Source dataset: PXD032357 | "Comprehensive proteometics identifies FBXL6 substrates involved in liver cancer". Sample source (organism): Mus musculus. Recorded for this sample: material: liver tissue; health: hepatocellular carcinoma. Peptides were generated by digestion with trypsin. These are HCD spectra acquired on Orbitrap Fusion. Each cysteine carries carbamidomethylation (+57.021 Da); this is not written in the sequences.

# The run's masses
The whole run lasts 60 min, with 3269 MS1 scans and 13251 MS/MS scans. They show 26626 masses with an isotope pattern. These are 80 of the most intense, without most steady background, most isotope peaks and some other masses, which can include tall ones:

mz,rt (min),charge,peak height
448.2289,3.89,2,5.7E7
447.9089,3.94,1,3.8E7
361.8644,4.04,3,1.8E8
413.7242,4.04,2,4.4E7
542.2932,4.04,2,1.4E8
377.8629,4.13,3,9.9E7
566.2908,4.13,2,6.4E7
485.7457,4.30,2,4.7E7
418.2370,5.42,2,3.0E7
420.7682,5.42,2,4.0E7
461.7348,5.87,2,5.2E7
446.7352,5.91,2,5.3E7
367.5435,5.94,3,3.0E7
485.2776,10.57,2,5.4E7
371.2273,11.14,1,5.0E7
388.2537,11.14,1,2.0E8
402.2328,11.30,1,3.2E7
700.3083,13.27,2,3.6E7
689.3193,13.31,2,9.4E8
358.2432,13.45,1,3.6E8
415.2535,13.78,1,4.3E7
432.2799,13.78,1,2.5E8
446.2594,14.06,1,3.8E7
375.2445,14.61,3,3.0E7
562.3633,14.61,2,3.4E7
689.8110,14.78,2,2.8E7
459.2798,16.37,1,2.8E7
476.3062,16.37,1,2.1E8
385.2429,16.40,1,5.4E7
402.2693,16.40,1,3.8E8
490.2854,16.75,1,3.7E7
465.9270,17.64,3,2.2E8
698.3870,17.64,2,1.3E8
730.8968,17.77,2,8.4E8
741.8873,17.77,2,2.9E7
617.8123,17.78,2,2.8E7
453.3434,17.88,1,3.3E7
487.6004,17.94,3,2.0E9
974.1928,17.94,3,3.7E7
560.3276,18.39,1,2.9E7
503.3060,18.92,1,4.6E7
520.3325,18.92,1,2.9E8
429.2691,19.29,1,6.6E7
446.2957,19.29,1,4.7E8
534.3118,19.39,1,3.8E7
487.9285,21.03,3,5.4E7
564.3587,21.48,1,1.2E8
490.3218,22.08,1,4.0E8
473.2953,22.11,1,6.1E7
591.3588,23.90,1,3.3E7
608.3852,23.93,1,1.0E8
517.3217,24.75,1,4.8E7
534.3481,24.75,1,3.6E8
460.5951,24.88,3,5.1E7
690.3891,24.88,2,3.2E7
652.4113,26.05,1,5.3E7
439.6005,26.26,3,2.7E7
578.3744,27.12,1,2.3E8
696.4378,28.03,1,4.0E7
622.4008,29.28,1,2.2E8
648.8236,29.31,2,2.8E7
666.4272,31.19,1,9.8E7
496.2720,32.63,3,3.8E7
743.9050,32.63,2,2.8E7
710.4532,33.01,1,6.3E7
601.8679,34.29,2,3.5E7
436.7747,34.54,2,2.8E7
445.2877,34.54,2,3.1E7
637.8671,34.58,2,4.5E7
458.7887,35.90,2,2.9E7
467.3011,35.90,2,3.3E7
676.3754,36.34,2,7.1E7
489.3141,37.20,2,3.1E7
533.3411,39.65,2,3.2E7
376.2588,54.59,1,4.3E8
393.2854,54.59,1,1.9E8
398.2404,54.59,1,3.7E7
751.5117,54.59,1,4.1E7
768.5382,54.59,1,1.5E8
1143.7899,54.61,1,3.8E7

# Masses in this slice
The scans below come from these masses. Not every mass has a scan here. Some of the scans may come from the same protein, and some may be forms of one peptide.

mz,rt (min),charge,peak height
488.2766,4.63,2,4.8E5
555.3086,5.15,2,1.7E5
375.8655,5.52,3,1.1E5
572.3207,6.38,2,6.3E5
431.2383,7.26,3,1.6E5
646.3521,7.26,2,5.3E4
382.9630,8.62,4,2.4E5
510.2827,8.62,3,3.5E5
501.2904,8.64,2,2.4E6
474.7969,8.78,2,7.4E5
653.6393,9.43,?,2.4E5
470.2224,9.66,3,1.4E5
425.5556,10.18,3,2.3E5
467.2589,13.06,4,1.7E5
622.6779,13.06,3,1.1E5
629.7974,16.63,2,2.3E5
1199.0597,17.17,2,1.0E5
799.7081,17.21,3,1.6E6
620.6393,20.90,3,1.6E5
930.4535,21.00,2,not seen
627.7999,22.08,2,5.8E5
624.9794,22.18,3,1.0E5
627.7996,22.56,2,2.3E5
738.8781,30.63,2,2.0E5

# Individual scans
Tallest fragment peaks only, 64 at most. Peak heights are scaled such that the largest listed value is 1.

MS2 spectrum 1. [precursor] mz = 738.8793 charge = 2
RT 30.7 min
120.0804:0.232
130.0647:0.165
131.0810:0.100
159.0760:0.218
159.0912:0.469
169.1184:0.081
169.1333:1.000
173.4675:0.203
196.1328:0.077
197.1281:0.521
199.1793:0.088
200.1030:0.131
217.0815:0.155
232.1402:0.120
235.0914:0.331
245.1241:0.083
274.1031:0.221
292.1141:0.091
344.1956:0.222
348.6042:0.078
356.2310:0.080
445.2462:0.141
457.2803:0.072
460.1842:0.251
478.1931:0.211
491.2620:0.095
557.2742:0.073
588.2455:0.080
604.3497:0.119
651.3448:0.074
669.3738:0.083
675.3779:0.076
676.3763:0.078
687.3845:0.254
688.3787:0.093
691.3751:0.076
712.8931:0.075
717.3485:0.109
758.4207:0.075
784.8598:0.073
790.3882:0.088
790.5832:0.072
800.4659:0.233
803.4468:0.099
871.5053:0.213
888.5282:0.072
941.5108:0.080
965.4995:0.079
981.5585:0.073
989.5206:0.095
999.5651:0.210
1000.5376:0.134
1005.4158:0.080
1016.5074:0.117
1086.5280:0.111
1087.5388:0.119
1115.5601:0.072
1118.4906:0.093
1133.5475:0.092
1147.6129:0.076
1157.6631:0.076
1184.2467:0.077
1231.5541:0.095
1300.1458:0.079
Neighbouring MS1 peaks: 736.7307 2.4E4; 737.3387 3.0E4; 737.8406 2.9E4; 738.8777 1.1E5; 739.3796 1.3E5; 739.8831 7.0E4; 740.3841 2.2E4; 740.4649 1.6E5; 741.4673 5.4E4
Fragment assignments: 235.0914 y2, 292.1141 y3, 478.1931 y4, 790.3882 y7, 1133.5475 y9, 197.1281 b2, 344.1956 b3, 445.2462 b4, 687.3845 b5, 800.4659 b6, 871.5053 b7, 999.5651 b8, 217.0815 y2-H2O, 274.1031 y3-H2O, 460.1842 y4-H2O, 588.2455 y5-H2O, 1115.5601 y9-H2O, 669.3738 b5-H2O, 981.5585 b8-H2O, 169.1333 a2, 131.0810 int(GT-CO), 159.0760 int(GT), 200.1030 int(AQ), 356.2310 int(K[GG]I), 457.2803 int(TK[GG]I), 491.2620 int(FTK[GG]), 604.3497 int(FTK[GG]I), 120.0804 Imm-F, 159.0912 Imm-W
ID: PVFTK[GG]IAQWGTD
Probability correct: 99%
Competing matches: none

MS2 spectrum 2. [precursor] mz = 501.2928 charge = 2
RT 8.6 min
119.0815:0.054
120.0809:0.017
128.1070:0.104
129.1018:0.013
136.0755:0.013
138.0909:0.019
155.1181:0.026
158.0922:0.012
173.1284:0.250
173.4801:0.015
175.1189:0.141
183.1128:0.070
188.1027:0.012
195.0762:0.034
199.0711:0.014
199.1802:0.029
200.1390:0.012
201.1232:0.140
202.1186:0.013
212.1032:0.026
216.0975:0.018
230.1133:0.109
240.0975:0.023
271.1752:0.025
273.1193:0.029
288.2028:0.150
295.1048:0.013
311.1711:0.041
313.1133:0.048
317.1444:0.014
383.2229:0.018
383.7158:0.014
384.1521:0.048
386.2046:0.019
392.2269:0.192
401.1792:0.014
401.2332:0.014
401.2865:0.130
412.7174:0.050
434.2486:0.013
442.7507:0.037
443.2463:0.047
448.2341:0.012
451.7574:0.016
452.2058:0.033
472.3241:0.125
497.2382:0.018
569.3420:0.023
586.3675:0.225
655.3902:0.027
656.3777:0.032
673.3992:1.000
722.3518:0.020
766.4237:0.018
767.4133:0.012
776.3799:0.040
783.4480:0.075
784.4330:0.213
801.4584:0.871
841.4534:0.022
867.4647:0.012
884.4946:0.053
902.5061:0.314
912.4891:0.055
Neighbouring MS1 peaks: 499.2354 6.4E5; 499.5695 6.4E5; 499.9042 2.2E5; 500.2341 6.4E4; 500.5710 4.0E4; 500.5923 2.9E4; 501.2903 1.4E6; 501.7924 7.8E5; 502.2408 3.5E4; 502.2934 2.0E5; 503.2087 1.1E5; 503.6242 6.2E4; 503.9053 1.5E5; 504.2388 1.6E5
Fragment assignments: 175.1189 y1, 288.2028 y2, 401.2865 y3, 472.3241 y4, 586.3675 y5, 673.3992 y6, 801.4584 y7, 401.2332 y7^2, 902.5061 y8, 451.7574 y8^2, 201.1232 b2, 158.0922 y1-NH3, 271.1752 y2-NH3, 569.3420 y5-NH3, 655.3902 y6-H2O, 656.3777 y6-NH3, 783.4480 y7-H2O, 784.4330 y7-NH3, 392.2269 y7-H2O^2, 884.4946 y8-H2O, 442.7507 y8-H2O^2, 443.2463 y8-NH3^2, 183.1128 b2-H2O, 311.1711 b3-H2O, 173.1284 a2, 188.1027 int(QS-CO), 202.1186 int(TQ-CO), 212.1032 int(TQ-H2O), 216.0975 int(QS), 230.1133 int(TQ), 273.1193 int(SNA), 317.1444 int(TQS), 386.2046 int(SNAI), 401.1792 int(QSNA)
ID: VTQSNAILR
Probability correct: 99%
Competing matches: none

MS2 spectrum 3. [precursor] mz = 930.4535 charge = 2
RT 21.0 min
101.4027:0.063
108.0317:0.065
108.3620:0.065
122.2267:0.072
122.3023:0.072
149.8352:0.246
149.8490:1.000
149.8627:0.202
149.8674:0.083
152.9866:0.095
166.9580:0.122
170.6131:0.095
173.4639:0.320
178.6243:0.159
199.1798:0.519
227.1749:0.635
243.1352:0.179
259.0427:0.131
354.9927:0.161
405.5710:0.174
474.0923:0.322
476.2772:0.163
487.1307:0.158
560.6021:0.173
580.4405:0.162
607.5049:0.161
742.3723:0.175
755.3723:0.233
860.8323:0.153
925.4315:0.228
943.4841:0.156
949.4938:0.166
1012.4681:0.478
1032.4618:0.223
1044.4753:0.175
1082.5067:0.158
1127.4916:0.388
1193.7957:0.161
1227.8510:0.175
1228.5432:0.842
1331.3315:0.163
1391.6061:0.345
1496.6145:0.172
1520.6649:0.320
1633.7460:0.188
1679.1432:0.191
Fragment assignments: 925.4315 y6, 1012.4681 y7, 1127.4916 y8, 1228.5432 y9, 1391.6061 y10, 1520.6649 y11, 1633.7460 y12, 227.1749 b2, 199.1798 a2
ID: LLLEYTDSSYEEK[GG]R
Probability correct: 99%
Competing matches: none

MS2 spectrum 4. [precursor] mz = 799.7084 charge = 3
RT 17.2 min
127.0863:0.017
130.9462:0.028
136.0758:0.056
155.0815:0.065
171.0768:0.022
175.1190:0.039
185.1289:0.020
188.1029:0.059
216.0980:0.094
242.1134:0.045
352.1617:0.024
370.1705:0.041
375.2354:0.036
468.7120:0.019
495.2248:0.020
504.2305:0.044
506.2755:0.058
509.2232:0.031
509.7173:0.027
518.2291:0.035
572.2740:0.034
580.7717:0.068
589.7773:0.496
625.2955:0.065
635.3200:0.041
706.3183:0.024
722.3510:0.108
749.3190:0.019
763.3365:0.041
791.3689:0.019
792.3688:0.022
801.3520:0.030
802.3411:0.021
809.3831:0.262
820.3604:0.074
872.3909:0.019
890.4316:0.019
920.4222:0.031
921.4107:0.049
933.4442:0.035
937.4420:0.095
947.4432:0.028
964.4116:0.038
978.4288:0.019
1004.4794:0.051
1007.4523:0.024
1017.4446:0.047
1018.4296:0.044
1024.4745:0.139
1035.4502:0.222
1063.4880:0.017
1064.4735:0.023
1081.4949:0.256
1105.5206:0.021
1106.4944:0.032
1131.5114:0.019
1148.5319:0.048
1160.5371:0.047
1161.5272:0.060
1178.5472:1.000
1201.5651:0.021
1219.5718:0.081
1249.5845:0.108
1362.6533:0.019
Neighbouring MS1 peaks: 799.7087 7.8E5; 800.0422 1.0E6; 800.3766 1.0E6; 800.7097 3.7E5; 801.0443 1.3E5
Fragment assignments: 175.1190 y1, 375.2354 y3, 506.2755 y4, 635.3200 y5, 722.3510 y6, 809.3831 y7, 937.4420 y8, 1024.4745 y9, 1081.4949 y10, 1178.5472 y11, 589.7773 y11^2, 1249.5845 y12, 625.2955 y12^2, 216.0980 b2, 572.2740 b5, 801.3520 b8, 964.4116 b9, 1035.4502 b10, 518.2291 b10^2, 1148.5319 b11, 1219.5718 b12, 791.3689 y7-H2O, 920.4222 y8-NH3, 1007.4523 y9-NH3, 504.2305 y9-NH3^2, 1063.4880 y10-H2O, 1064.4735 y10-NH3, 1160.5371 y11-H2O, 1161.5272 y11-NH3, 580.7717 y11-H2O^2, 1017.4446 b10-H2O, 1018.4296 b10-NH3, 509.2232 b10-H2O^2, 509.7173 b10-NH3^2, 1131.5114 b11-NH3, 1201.5651 b12-H2O, 188.1029 a2, 127.0863 int(PG-CO), 155.0815 int(PG), 185.1289 int(AL), 242.1134 int(PGS), 370.1705 int(PGSQ), 136.0758 Imm-Y
ID: NTGGK[GG]GGDYALAPGSQSSEMSLR
Probability correct: 99%
Competing matches: none

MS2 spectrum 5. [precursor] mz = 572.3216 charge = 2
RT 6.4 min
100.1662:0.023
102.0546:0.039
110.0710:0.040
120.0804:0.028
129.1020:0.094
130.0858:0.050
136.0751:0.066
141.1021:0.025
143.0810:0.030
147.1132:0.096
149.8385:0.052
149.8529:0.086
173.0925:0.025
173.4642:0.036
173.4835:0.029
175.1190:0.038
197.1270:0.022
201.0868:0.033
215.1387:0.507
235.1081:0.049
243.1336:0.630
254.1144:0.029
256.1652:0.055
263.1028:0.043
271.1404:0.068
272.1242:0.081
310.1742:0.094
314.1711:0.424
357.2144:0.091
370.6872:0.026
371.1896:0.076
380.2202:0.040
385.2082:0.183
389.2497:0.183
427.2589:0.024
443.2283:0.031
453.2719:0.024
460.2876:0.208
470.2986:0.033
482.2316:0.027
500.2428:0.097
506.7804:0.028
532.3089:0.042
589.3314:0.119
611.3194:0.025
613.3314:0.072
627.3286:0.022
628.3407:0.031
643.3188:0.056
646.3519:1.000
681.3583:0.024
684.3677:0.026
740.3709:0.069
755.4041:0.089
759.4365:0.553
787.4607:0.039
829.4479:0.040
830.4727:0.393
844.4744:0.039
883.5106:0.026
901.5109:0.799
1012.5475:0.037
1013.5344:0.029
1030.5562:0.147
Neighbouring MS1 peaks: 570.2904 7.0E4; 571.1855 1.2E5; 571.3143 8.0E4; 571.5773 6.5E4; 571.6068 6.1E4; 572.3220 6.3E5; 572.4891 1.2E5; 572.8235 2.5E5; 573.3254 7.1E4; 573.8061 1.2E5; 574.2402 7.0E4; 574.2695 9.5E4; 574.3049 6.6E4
Fragment assignments: 147.1132 y1, 389.2497 y2, 460.2876 y3, 589.3314 y4, 646.3519 y5, 759.4365 y6, 380.2202 y6^2, 830.4727 y7, 901.5109 y8, 1030.5562 y9, 243.1336 b2, 314.1711 b3, 385.2082 b4, 129.1020 y1-H2O, 130.0858 y1-NH3, 628.3407 y5-H2O, 1012.5475 y9-H2O, 1013.5344 y9-NH3, 506.7804 y9-H2O^2, 215.1387 a2, 357.2144 a4, 143.0810 int(AA), 173.0925 int(EA-CO), 201.0868 int(EA), 254.1144 int(EAA-H2O), 256.1652 int(AAL), 272.1242 int(EAA), 371.1896 int(ALGE), 443.2283 int(EAK[GG]), 500.2428 int(GEAK[GG]), 102.0546 Imm-E
ID: LEAALGEAK[GG]K
Probability correct: 99%
Competing matches: none

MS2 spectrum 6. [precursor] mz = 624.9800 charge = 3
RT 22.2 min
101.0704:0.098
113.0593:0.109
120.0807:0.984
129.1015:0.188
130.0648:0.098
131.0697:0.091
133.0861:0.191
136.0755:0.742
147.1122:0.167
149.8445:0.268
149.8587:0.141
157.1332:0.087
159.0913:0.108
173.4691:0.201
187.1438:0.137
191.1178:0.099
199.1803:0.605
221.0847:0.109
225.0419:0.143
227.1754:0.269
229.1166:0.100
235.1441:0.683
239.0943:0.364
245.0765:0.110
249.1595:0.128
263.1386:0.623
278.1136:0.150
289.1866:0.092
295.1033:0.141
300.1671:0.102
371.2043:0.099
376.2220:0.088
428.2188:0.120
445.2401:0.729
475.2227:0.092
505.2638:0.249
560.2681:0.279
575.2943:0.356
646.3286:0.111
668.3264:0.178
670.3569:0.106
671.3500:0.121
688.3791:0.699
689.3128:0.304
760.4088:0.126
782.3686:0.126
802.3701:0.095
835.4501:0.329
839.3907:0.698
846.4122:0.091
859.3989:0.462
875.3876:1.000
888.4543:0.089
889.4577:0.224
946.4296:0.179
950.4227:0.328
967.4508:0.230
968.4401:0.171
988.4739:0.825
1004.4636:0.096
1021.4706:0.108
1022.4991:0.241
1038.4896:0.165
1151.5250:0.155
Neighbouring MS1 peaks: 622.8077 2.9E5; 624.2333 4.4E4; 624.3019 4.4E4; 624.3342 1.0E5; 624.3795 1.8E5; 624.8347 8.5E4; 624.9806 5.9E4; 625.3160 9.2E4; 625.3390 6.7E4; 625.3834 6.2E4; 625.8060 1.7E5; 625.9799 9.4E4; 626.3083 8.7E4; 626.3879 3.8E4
Fragment assignments: 147.1122 y1, 289.1866 y3, 505.2638 y5, 668.3264 y6, 782.3686 y7, 839.3907 y8, 967.4508 y9, 1038.4896 y10, 575.2943 b4, 688.3791 b5, 835.4501 b6, 129.1015 y1-H2O, 950.4227 y9-NH3, 475.2227 y9-H2O^2, 671.3500 b5-NH3, 889.4577 b7-NH3, 278.1136 int(NY), 101.0704 Imm-Q, 120.0807 Imm-F, 136.0755 Imm-Y
ID: K[GG]FNALFAQGNYSEAAK
Probability correct: 99%
Competing matches: none
Apparently also in the isolation window: VYLWEDPNSK/2 at m/z 625.81, with 263.1386 b2, 376.2220 b3, 445.2401 y4, 560.2681 y5, 689.3128 y6, 875.3876 y7, 988.4739 y8

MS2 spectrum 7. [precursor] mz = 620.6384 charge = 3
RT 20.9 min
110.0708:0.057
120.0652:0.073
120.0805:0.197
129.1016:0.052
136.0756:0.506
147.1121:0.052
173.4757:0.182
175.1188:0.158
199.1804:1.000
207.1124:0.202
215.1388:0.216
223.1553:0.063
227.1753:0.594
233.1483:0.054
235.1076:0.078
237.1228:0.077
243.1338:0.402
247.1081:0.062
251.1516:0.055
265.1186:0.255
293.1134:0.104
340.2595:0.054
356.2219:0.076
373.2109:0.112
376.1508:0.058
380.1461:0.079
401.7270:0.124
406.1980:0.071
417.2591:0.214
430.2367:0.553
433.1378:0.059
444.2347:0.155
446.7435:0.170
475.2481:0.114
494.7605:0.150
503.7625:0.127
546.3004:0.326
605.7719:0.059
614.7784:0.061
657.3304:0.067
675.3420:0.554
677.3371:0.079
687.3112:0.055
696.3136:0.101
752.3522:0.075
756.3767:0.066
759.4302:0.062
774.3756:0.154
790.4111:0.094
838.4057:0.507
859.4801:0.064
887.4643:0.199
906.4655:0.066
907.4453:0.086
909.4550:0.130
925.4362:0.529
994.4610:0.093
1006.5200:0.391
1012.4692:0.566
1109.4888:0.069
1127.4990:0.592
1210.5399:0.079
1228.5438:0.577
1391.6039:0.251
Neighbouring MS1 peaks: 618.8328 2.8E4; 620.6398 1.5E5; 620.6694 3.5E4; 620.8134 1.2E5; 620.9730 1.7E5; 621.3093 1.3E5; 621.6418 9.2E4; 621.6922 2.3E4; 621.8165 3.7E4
The same neutral mass as scan 3, at another charge and at about the same time. Recurring here: scan 3's b2, y6, y7, y8, y9 and y10.
Fragment assignments: 175.1188 y1, 417.2591 y2, 546.3004 y3, 675.3420 y4, 838.4057 y5, 925.4362 y6, 1012.4692 y7, 1127.4990 y8, 1228.5438 y9, 614.7784 y9^2, 1391.6039 y10, 696.3136 y10^2, 227.1753 b2, 340.2595 b3, 657.3304 y4-H2O, 994.4610 y7-H2O, 1109.4888 y8-H2O, 1210.5399 y9-H2O, 605.7719 y9-H2O^2, 199.1804 a2, 215.1388 int(LE-CO), 237.1228 int(YT-CO), 243.1338 int(LE), 247.1081 int(YT-H2O), 265.1186 int(YT), 293.1134 int(EY), 380.1461 int(YTD), 406.1980 int(LEY), 136.0756 Imm-Y
ID: LLLEYTDSSYEEK[GG]R
Probability correct: 99%
Competing matches: none

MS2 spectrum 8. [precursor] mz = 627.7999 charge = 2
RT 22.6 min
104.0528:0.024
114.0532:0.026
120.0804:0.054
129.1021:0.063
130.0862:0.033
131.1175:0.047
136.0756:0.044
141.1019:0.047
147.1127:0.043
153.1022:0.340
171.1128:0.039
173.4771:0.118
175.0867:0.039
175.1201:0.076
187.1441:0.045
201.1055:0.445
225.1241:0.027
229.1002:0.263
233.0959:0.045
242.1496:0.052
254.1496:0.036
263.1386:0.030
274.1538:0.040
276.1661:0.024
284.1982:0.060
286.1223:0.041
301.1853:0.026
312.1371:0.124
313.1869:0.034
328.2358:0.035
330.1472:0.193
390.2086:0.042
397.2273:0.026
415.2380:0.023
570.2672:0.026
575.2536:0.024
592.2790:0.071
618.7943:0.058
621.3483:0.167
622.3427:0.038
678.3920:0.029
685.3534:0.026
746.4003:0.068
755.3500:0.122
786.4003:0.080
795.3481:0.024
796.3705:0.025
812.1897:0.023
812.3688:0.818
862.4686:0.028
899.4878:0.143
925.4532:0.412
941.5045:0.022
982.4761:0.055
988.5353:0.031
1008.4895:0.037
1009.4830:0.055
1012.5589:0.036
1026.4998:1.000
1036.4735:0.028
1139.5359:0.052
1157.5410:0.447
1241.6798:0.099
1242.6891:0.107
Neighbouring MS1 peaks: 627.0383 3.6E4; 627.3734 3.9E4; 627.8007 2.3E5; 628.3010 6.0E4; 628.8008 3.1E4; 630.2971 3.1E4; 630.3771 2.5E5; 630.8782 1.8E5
Fragment assignments: 175.1201 y1, 276.1661 y2, 390.2086 y3, 592.2790 y4, 755.3500 y5, 812.3688 y6, 925.4532 y7, 1026.4998 y8, 1157.5410 y9, 229.1002 b2, 330.1472 b3, 575.2536 y4-NH3, 795.3481 y6-NH3, 1008.4895 y8-H2O, 1139.5359 y9-H2O, 570.2672 y9-H2O^2, 312.1371 b3-H2O, 201.1055 a2, 618.7943 p-H2O^2, 171.1128 int(LG), 233.0959 int(MT), 104.0528 Imm-M, 136.0756 Imm-Y
ID: PMTLGYW[Oxidation]NTR
Probability correct: 90%
Competing matches: none

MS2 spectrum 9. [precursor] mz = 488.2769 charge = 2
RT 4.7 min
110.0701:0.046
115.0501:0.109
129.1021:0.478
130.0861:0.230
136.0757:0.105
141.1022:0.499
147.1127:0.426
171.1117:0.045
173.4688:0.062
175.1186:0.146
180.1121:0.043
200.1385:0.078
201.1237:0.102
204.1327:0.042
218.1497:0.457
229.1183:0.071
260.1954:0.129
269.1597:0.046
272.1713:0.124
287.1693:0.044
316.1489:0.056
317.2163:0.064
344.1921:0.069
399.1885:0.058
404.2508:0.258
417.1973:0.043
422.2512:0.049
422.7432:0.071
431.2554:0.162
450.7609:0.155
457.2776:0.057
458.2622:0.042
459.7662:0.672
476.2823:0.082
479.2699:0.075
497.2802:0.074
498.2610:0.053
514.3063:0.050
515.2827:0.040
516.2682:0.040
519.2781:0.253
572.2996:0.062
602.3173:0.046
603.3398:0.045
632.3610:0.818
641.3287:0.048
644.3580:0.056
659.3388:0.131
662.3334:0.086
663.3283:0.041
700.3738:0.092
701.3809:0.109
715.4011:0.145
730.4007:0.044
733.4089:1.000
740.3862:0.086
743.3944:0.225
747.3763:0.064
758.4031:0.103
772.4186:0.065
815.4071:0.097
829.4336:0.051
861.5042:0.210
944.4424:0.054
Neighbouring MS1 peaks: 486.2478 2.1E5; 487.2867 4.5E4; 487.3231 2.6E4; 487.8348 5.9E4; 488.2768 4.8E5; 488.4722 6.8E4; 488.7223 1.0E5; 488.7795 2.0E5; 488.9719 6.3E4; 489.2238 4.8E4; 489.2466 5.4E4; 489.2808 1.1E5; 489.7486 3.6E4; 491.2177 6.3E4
Fragment assignments: 147.1127 y1, 218.1497 y2, 317.2163 y3, 404.2508 y4, 519.2781 y5, 632.3610 y6, 733.4089 y7, 344.1921 b2, 457.2776 b3, 572.2996 b4, 659.3388 b5, 758.4031 b6, 829.4336 b7, 129.1021 y1-H2O, 130.0861 y1-NH3, 200.1385 y2-H2O, 201.1237 y2-NH3, 715.4011 y7-H2O, 641.3287 b5-H2O, 740.3862 b6-H2O, 479.2699 p-H2O^2, 171.1117 int(VA), 229.1183 int(LD), 316.1489 int(LDS), 417.1973 int(TLDS)
ID: K[GG]TLDSVAK
Probability correct: 99%
Competing matches: none

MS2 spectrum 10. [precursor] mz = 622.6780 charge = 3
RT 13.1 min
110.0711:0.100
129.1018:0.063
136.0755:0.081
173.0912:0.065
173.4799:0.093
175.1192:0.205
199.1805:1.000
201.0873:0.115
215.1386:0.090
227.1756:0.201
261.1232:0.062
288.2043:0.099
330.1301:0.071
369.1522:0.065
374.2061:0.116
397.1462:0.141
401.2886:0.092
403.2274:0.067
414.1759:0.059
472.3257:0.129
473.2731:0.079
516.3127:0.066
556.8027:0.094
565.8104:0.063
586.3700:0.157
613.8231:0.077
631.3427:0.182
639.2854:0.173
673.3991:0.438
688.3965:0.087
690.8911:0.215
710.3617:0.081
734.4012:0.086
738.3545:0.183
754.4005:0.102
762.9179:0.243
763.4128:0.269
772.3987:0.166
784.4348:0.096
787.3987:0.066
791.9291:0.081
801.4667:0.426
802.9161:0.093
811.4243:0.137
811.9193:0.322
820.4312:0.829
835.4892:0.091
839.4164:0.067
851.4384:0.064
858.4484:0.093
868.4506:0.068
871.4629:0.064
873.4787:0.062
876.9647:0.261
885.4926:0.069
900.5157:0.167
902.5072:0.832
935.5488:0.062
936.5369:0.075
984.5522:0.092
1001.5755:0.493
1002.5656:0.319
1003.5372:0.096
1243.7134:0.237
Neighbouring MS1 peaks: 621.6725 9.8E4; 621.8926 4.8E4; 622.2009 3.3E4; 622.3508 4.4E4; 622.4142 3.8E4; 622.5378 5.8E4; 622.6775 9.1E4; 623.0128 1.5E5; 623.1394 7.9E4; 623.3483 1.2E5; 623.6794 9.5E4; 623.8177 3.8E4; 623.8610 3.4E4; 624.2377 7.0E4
Against scan 2, the neutral mass is about 864.44 Da heavier. Recurring here: scan 2's y1, y2, y3, y4, y5, y6, y7 and y8.
Fragment assignments: 175.1192 y1, 288.2043 y2, 401.2886 y3, 472.3257 y4, 586.3700 y5, 673.3991 y6, 801.4667 y7, 902.5072 y8, 1001.5755 y9, 1243.7134 y10, 690.8911 y11^2, 734.4012 y12^2, 762.9179 y13^2, 820.4312 y14^2, 876.9647 y15^2, 227.1756 b2, 784.4348 y7-NH3, 984.5522 y9-NH3, 754.4005 y13-NH3^2, 811.4243 y14-H2O^2, 811.9193 y14-NH3^2, 199.1805 a2, 397.1462 int(DGSH), 110.0711 Imm-H, 763.4128 y13^2 isotope
ID: LIDGSHK[GG]VTQSNAILR
Probability correct: 99%
Competing matches: none

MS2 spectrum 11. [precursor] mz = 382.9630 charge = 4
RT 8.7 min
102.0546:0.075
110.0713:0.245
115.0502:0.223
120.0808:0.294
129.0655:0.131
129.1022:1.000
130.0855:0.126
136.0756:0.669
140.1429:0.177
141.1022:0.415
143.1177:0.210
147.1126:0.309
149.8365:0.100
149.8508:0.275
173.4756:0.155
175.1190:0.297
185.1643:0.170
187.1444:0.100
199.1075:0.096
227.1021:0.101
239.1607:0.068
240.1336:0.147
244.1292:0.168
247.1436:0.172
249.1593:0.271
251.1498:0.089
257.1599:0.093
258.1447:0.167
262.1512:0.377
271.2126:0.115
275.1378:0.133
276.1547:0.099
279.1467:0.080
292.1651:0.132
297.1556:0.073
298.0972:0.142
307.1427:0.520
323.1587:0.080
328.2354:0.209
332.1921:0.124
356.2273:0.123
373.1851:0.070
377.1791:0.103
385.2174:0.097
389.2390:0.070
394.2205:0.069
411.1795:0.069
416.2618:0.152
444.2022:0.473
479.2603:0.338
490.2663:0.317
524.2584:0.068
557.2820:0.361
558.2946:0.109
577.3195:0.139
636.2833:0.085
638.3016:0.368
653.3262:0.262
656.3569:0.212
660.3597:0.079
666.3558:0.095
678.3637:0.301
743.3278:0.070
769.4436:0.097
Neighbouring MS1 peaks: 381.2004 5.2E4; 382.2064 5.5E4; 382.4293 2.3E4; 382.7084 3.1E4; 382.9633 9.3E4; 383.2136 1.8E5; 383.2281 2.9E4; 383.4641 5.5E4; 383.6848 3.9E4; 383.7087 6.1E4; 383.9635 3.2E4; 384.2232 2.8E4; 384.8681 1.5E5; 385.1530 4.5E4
Fragment assignments: 147.1126 y1, 307.1427 y2, 444.2022 y3, 557.2820 y4, 279.1467 y4^2, 656.3569 y5, 769.4436 y6, 292.1651 b2, 129.1022 y1-H2O, 130.0855 y1-NH3, 275.1378 b2-NH3, 411.1795 int(IHC), 102.0546 Imm-E, 110.0713 Imm-H, 136.0756 Imm-Y
ID: KYPEK[GG]LVIHCK
Probability correct: 85%
Competing matches: K[GG]YPEKLVIHCK - 15%

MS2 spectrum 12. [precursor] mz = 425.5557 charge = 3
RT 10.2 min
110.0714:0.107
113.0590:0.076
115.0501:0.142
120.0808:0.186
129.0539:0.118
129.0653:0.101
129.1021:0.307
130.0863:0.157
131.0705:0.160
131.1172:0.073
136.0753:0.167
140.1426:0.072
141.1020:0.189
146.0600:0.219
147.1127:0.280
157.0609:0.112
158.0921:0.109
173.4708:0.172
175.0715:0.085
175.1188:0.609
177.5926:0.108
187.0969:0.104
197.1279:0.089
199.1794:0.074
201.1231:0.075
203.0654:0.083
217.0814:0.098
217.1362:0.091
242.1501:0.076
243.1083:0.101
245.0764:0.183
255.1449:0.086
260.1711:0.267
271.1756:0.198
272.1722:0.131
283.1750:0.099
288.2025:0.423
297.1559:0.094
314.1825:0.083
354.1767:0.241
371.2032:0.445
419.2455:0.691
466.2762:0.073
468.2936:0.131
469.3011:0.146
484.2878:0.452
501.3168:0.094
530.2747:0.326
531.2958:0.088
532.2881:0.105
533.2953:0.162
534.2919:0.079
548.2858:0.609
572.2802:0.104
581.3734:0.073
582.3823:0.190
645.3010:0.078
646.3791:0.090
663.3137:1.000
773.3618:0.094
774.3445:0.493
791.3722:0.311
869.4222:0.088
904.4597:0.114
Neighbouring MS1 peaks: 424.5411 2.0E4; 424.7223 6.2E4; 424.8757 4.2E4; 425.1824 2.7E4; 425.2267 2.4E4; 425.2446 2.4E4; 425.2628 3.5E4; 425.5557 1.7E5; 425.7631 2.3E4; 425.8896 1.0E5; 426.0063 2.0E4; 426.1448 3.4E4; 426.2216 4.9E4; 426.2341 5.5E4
Fragment assignments: 175.1188 y1, 288.2025 y2, 419.2455 y3, 548.2858 y4, 663.3137 y5, 791.3722 y6, 904.4597 y7, 371.2032 b2, 484.2878 b3, 158.0921 y1-NH3, 271.1756 y2-NH3, 530.2747 y4-H2O, 645.3010 y5-H2O, 773.3618 y6-H2O, 774.3445 y6-NH3, 354.1767 b2-NH3, 177.5926 b2-NH3^2, 466.2762 b3-H2O, 217.0814 int(DE-CO), 242.1501 int(QL), 245.0764 int(DE)
ID: K[GG]QLQDEMLR
Probability correct: 99%
Competing matches: none

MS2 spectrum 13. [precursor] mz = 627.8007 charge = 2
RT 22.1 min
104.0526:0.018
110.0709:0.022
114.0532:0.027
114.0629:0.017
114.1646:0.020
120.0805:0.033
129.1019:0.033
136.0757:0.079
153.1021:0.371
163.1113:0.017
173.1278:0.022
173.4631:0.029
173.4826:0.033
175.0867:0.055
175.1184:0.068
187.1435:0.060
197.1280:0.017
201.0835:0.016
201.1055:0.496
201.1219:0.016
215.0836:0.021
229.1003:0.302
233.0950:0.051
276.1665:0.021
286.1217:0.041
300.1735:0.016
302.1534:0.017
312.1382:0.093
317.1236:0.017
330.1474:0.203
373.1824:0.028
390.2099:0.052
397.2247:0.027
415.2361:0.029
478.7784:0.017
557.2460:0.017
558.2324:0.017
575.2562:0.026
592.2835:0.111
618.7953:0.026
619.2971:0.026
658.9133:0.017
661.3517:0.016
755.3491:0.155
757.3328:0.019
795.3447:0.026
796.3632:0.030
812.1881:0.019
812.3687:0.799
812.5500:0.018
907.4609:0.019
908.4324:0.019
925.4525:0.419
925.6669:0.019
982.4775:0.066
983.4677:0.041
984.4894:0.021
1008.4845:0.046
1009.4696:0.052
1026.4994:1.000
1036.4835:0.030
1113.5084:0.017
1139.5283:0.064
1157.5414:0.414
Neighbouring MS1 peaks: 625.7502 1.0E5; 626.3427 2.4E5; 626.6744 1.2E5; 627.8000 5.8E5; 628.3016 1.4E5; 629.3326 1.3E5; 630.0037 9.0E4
Same precursor as scan 8 and at about the same time. The peaks in common include that scan's y2, y3, y4, y5, y6, y7, y8 and y9.
Fragment assignments: 175.1184 y1, 276.1665 y2, 390.2099 y3, 592.2835 y4, 755.3491 y5, 812.3687 y6, 925.4525 y7, 1026.4994 y8, 1157.5414 y9, 229.1003 b2, 330.1474 b3, 373.1824 y3-NH3, 575.2562 y4-NH3, 795.3447 y6-NH3, 908.4324 y7-NH3, 1008.4845 y8-H2O, 1009.4696 y8-NH3, 1139.5283 y9-H2O, 312.1382 b3-H2O, 201.1055 a2, 302.1534 a3, 618.7953 p-H2O^2, 215.0836 int(MT-H2O), 233.0950 int(MT), 317.1236 int(W[Oxidation]N), 104.0526 Imm-M, 136.0757 Imm-Y, 619.2971 p-H2O^2 isotope
ID: PMTLGYW[Oxidation]NTR
Probability correct: 90%
Competing matches: none

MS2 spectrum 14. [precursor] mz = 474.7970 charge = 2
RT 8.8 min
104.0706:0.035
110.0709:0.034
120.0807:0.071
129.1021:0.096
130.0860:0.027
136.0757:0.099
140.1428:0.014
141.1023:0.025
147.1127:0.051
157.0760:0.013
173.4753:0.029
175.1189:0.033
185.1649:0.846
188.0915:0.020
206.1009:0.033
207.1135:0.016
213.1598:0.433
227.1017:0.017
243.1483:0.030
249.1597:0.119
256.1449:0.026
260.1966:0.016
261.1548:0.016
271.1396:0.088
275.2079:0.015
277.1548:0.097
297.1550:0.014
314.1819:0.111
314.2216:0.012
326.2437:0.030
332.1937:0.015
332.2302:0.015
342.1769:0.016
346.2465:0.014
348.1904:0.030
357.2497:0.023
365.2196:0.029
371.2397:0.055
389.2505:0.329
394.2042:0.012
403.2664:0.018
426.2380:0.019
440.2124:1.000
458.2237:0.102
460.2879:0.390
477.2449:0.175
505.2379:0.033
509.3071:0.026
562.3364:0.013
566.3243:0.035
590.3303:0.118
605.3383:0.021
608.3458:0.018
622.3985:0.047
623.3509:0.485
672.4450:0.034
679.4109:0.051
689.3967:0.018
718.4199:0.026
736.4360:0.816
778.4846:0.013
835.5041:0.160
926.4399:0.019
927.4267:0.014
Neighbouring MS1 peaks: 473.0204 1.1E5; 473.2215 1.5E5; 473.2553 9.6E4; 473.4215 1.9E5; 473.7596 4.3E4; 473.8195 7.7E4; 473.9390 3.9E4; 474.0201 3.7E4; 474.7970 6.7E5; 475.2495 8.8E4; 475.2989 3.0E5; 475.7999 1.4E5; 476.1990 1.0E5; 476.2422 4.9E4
Fragment assignments: 147.1127 y1, 389.2505 y2, 460.2879 y3, 623.3509 y4, 736.4360 y5, 835.5041 y6, 213.1598 b2, 326.2437 b3, 129.1021 y1-H2O, 130.0860 y1-NH3, 371.2397 y2-H2O, 605.3383 y4-H2O, 185.1649 a2, 249.1597 int(LY-CO), 277.1548 int(LY), 314.1819 int(AK[GG]), 348.1904 int(LYA), 477.2449 int(YAK[GG]), 590.3303 int(LYAK[GG]), 136.0757 Imm-Y
ID: IVLYAK[GG]K
Probability correct: 99%
Competing matches: none

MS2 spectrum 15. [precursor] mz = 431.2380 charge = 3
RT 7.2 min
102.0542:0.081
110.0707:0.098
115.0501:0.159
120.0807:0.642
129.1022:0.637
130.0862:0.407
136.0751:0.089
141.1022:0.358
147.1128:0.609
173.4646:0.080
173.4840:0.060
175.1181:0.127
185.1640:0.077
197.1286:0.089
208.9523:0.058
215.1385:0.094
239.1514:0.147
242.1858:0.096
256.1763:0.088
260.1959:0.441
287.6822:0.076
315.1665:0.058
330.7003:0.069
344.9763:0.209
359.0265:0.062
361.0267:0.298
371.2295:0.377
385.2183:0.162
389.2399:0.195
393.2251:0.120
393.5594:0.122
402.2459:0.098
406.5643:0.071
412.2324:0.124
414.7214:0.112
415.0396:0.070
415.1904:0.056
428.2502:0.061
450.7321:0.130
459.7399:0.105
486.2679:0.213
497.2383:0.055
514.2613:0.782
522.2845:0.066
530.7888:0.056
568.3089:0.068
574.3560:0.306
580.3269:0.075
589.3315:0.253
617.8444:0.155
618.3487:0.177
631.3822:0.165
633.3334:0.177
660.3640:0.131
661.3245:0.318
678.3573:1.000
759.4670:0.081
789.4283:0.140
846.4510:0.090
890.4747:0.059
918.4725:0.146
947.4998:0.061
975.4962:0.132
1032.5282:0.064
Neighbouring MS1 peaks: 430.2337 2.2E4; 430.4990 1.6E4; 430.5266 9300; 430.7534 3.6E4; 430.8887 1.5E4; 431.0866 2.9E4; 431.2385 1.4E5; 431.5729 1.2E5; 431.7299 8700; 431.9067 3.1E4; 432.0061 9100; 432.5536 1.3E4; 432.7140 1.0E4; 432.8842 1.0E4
Fragment assignments: 147.1128 y1, 260.1959 y2, 389.2399 y3, 631.3822 y4, 256.1763 b2, 385.2183 b3, 514.2613 b4, 661.3245 b5, 129.1022 y1-H2O, 130.0862 y1-NH3, 242.1858 y2-H2O, 371.2295 y3-H2O, 239.1514 b2-NH3, 120.0807 b2-NH3^2, 497.2383 b4-NH3, 486.2679 a4, 633.3334 a5, 415.1904 int(REE), 102.0542 Imm-E
ID: VREEFK[GG]ELK
Probability correct: 99%
Competing matches: none

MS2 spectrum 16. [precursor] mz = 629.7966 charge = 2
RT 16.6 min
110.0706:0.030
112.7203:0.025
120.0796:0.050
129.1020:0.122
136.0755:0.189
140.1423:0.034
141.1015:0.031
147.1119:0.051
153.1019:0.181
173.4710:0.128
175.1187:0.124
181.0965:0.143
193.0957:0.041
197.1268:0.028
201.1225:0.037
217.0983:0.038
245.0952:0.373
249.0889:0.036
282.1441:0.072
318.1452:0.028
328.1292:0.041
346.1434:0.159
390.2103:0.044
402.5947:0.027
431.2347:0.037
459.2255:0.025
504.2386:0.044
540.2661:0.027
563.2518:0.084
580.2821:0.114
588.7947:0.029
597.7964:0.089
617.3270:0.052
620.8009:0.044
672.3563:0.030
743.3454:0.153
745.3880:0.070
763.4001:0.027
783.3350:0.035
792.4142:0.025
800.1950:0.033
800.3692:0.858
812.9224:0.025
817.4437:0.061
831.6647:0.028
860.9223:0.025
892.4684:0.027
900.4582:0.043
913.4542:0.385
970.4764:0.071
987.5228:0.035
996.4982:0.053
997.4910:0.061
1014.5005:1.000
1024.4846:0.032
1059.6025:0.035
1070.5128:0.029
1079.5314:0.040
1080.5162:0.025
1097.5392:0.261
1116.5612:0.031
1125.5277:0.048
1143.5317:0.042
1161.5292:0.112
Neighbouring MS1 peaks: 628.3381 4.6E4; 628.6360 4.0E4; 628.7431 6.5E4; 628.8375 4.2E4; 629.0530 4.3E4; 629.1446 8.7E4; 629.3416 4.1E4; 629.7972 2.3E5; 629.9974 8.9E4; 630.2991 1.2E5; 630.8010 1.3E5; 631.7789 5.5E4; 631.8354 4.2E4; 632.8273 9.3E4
Relative to scan 13, this peptide measures about 3.99 Da heavier. Shared peaks include scan 13's y1 and y3. Shifted by that mass: scan 13's y9 to 1161.5292.
Fragment assignments: 175.1187 y1, 390.2103 y3, 580.2821 y4, 743.3454 y5, 800.3692 y6, 913.4542 y7, 1014.5005 y8, 1161.5292 y9, 245.0952 b2, 346.1434 b3, 459.2255 b4, 563.2518 y4-NH3, 783.3350 y6-NH3, 996.4982 y8-H2O, 1097.5392 y9-CH4SO, 1143.5317 y9-H2O, 181.0965 b2-CH4SO, 282.1441 b3-CH4SO, 328.1292 b3-H2O, 217.0983 a2, 318.1452 a3, 431.2347 a4, 597.7964 p-CH4SO^2, 249.0889 int(M[Oxidation]T), 136.0755 Imm-Y
ID: PM[Oxidation]TLGYW[Trp->Kynurenin]NTR
Probability correct: 90%
Competing matches: none

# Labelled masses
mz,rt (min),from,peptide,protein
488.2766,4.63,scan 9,K[GG]TLDSVAK,Lmna
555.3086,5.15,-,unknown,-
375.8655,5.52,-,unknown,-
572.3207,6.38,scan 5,LEAALGEAK[GG]K,Lmna
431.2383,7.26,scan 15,VREEFK[GG]ELK,Lmna
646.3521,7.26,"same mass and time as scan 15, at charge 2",VREEFK[GG]ELK,Lmna
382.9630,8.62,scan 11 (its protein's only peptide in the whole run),KYPEK[GG]LVIHCK (site uncertain),Mtmr12 (rests on one peptide)
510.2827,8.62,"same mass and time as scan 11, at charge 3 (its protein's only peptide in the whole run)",KYPEK[GG]LVIHCK (site uncertain),Mtmr12 (rests on one peptide)
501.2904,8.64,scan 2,VTQSNAILR,Gstm3 (or a close relative)
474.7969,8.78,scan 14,IVLYAK[GG]K,Cltc
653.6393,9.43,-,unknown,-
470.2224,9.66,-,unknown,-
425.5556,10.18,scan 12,K[GG]QLQDEMLR,Lmna
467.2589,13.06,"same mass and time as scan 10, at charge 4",LIDGSHK[GG]VTQSNAILR,Gstm3 (or a close relative)
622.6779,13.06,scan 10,LIDGSHK[GG]VTQSNAILR,Gstm3 (or a close relative)
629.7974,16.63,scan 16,PM[Oxidation]TLGYW[Trp->Kynurenin]NTR,Gstm3
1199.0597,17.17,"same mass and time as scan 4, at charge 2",NTGGK[GG]GGDYALAPGSQSSEMSLR,H2-D1 (or a close relative)
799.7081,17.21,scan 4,NTGGK[GG]GGDYALAPGSQSSEMSLR,H2-D1 (or a close relative)
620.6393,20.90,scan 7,LLLEYTDSSYEEK[GG]R,Gstm3
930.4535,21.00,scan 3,LLLEYTDSSYEEK[GG]R,Gstm3
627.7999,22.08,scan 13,PMTLGYW[Oxidation]NTR,Gstm3
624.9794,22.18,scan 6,K[GG]FNALFAQGNYSEAAK,Cltc
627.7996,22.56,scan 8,PMTLGYW[Oxidation]NTR,Gstm3
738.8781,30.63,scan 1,PVFTK[GG]IAQWGTD,Gstm3

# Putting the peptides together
- Scans 1, 2, 3, 7, 8, 10, 13 and 16: 5 peptides of Glutathione S-transferase Mu 3 (Gstm3, P19639). These scans cover residues 2-11, 19-32, 63-78 and 207-218 of its 218 residues. 2 of the peptides could also come from a close relative.
- Scans 5, 9, 12 and 15: 4 peptides of Prelamin-A/C (Lmna, P48678). These scans cover residues 90-97, 109-117 and 172-189 of its 665 residues.
- Scans 6 and 14: 2 peptides of Clathrin heavy chain 1 (Cltc, Q68FD5). These scans cover residues 367-382 and 501-507 of its 1675 residues.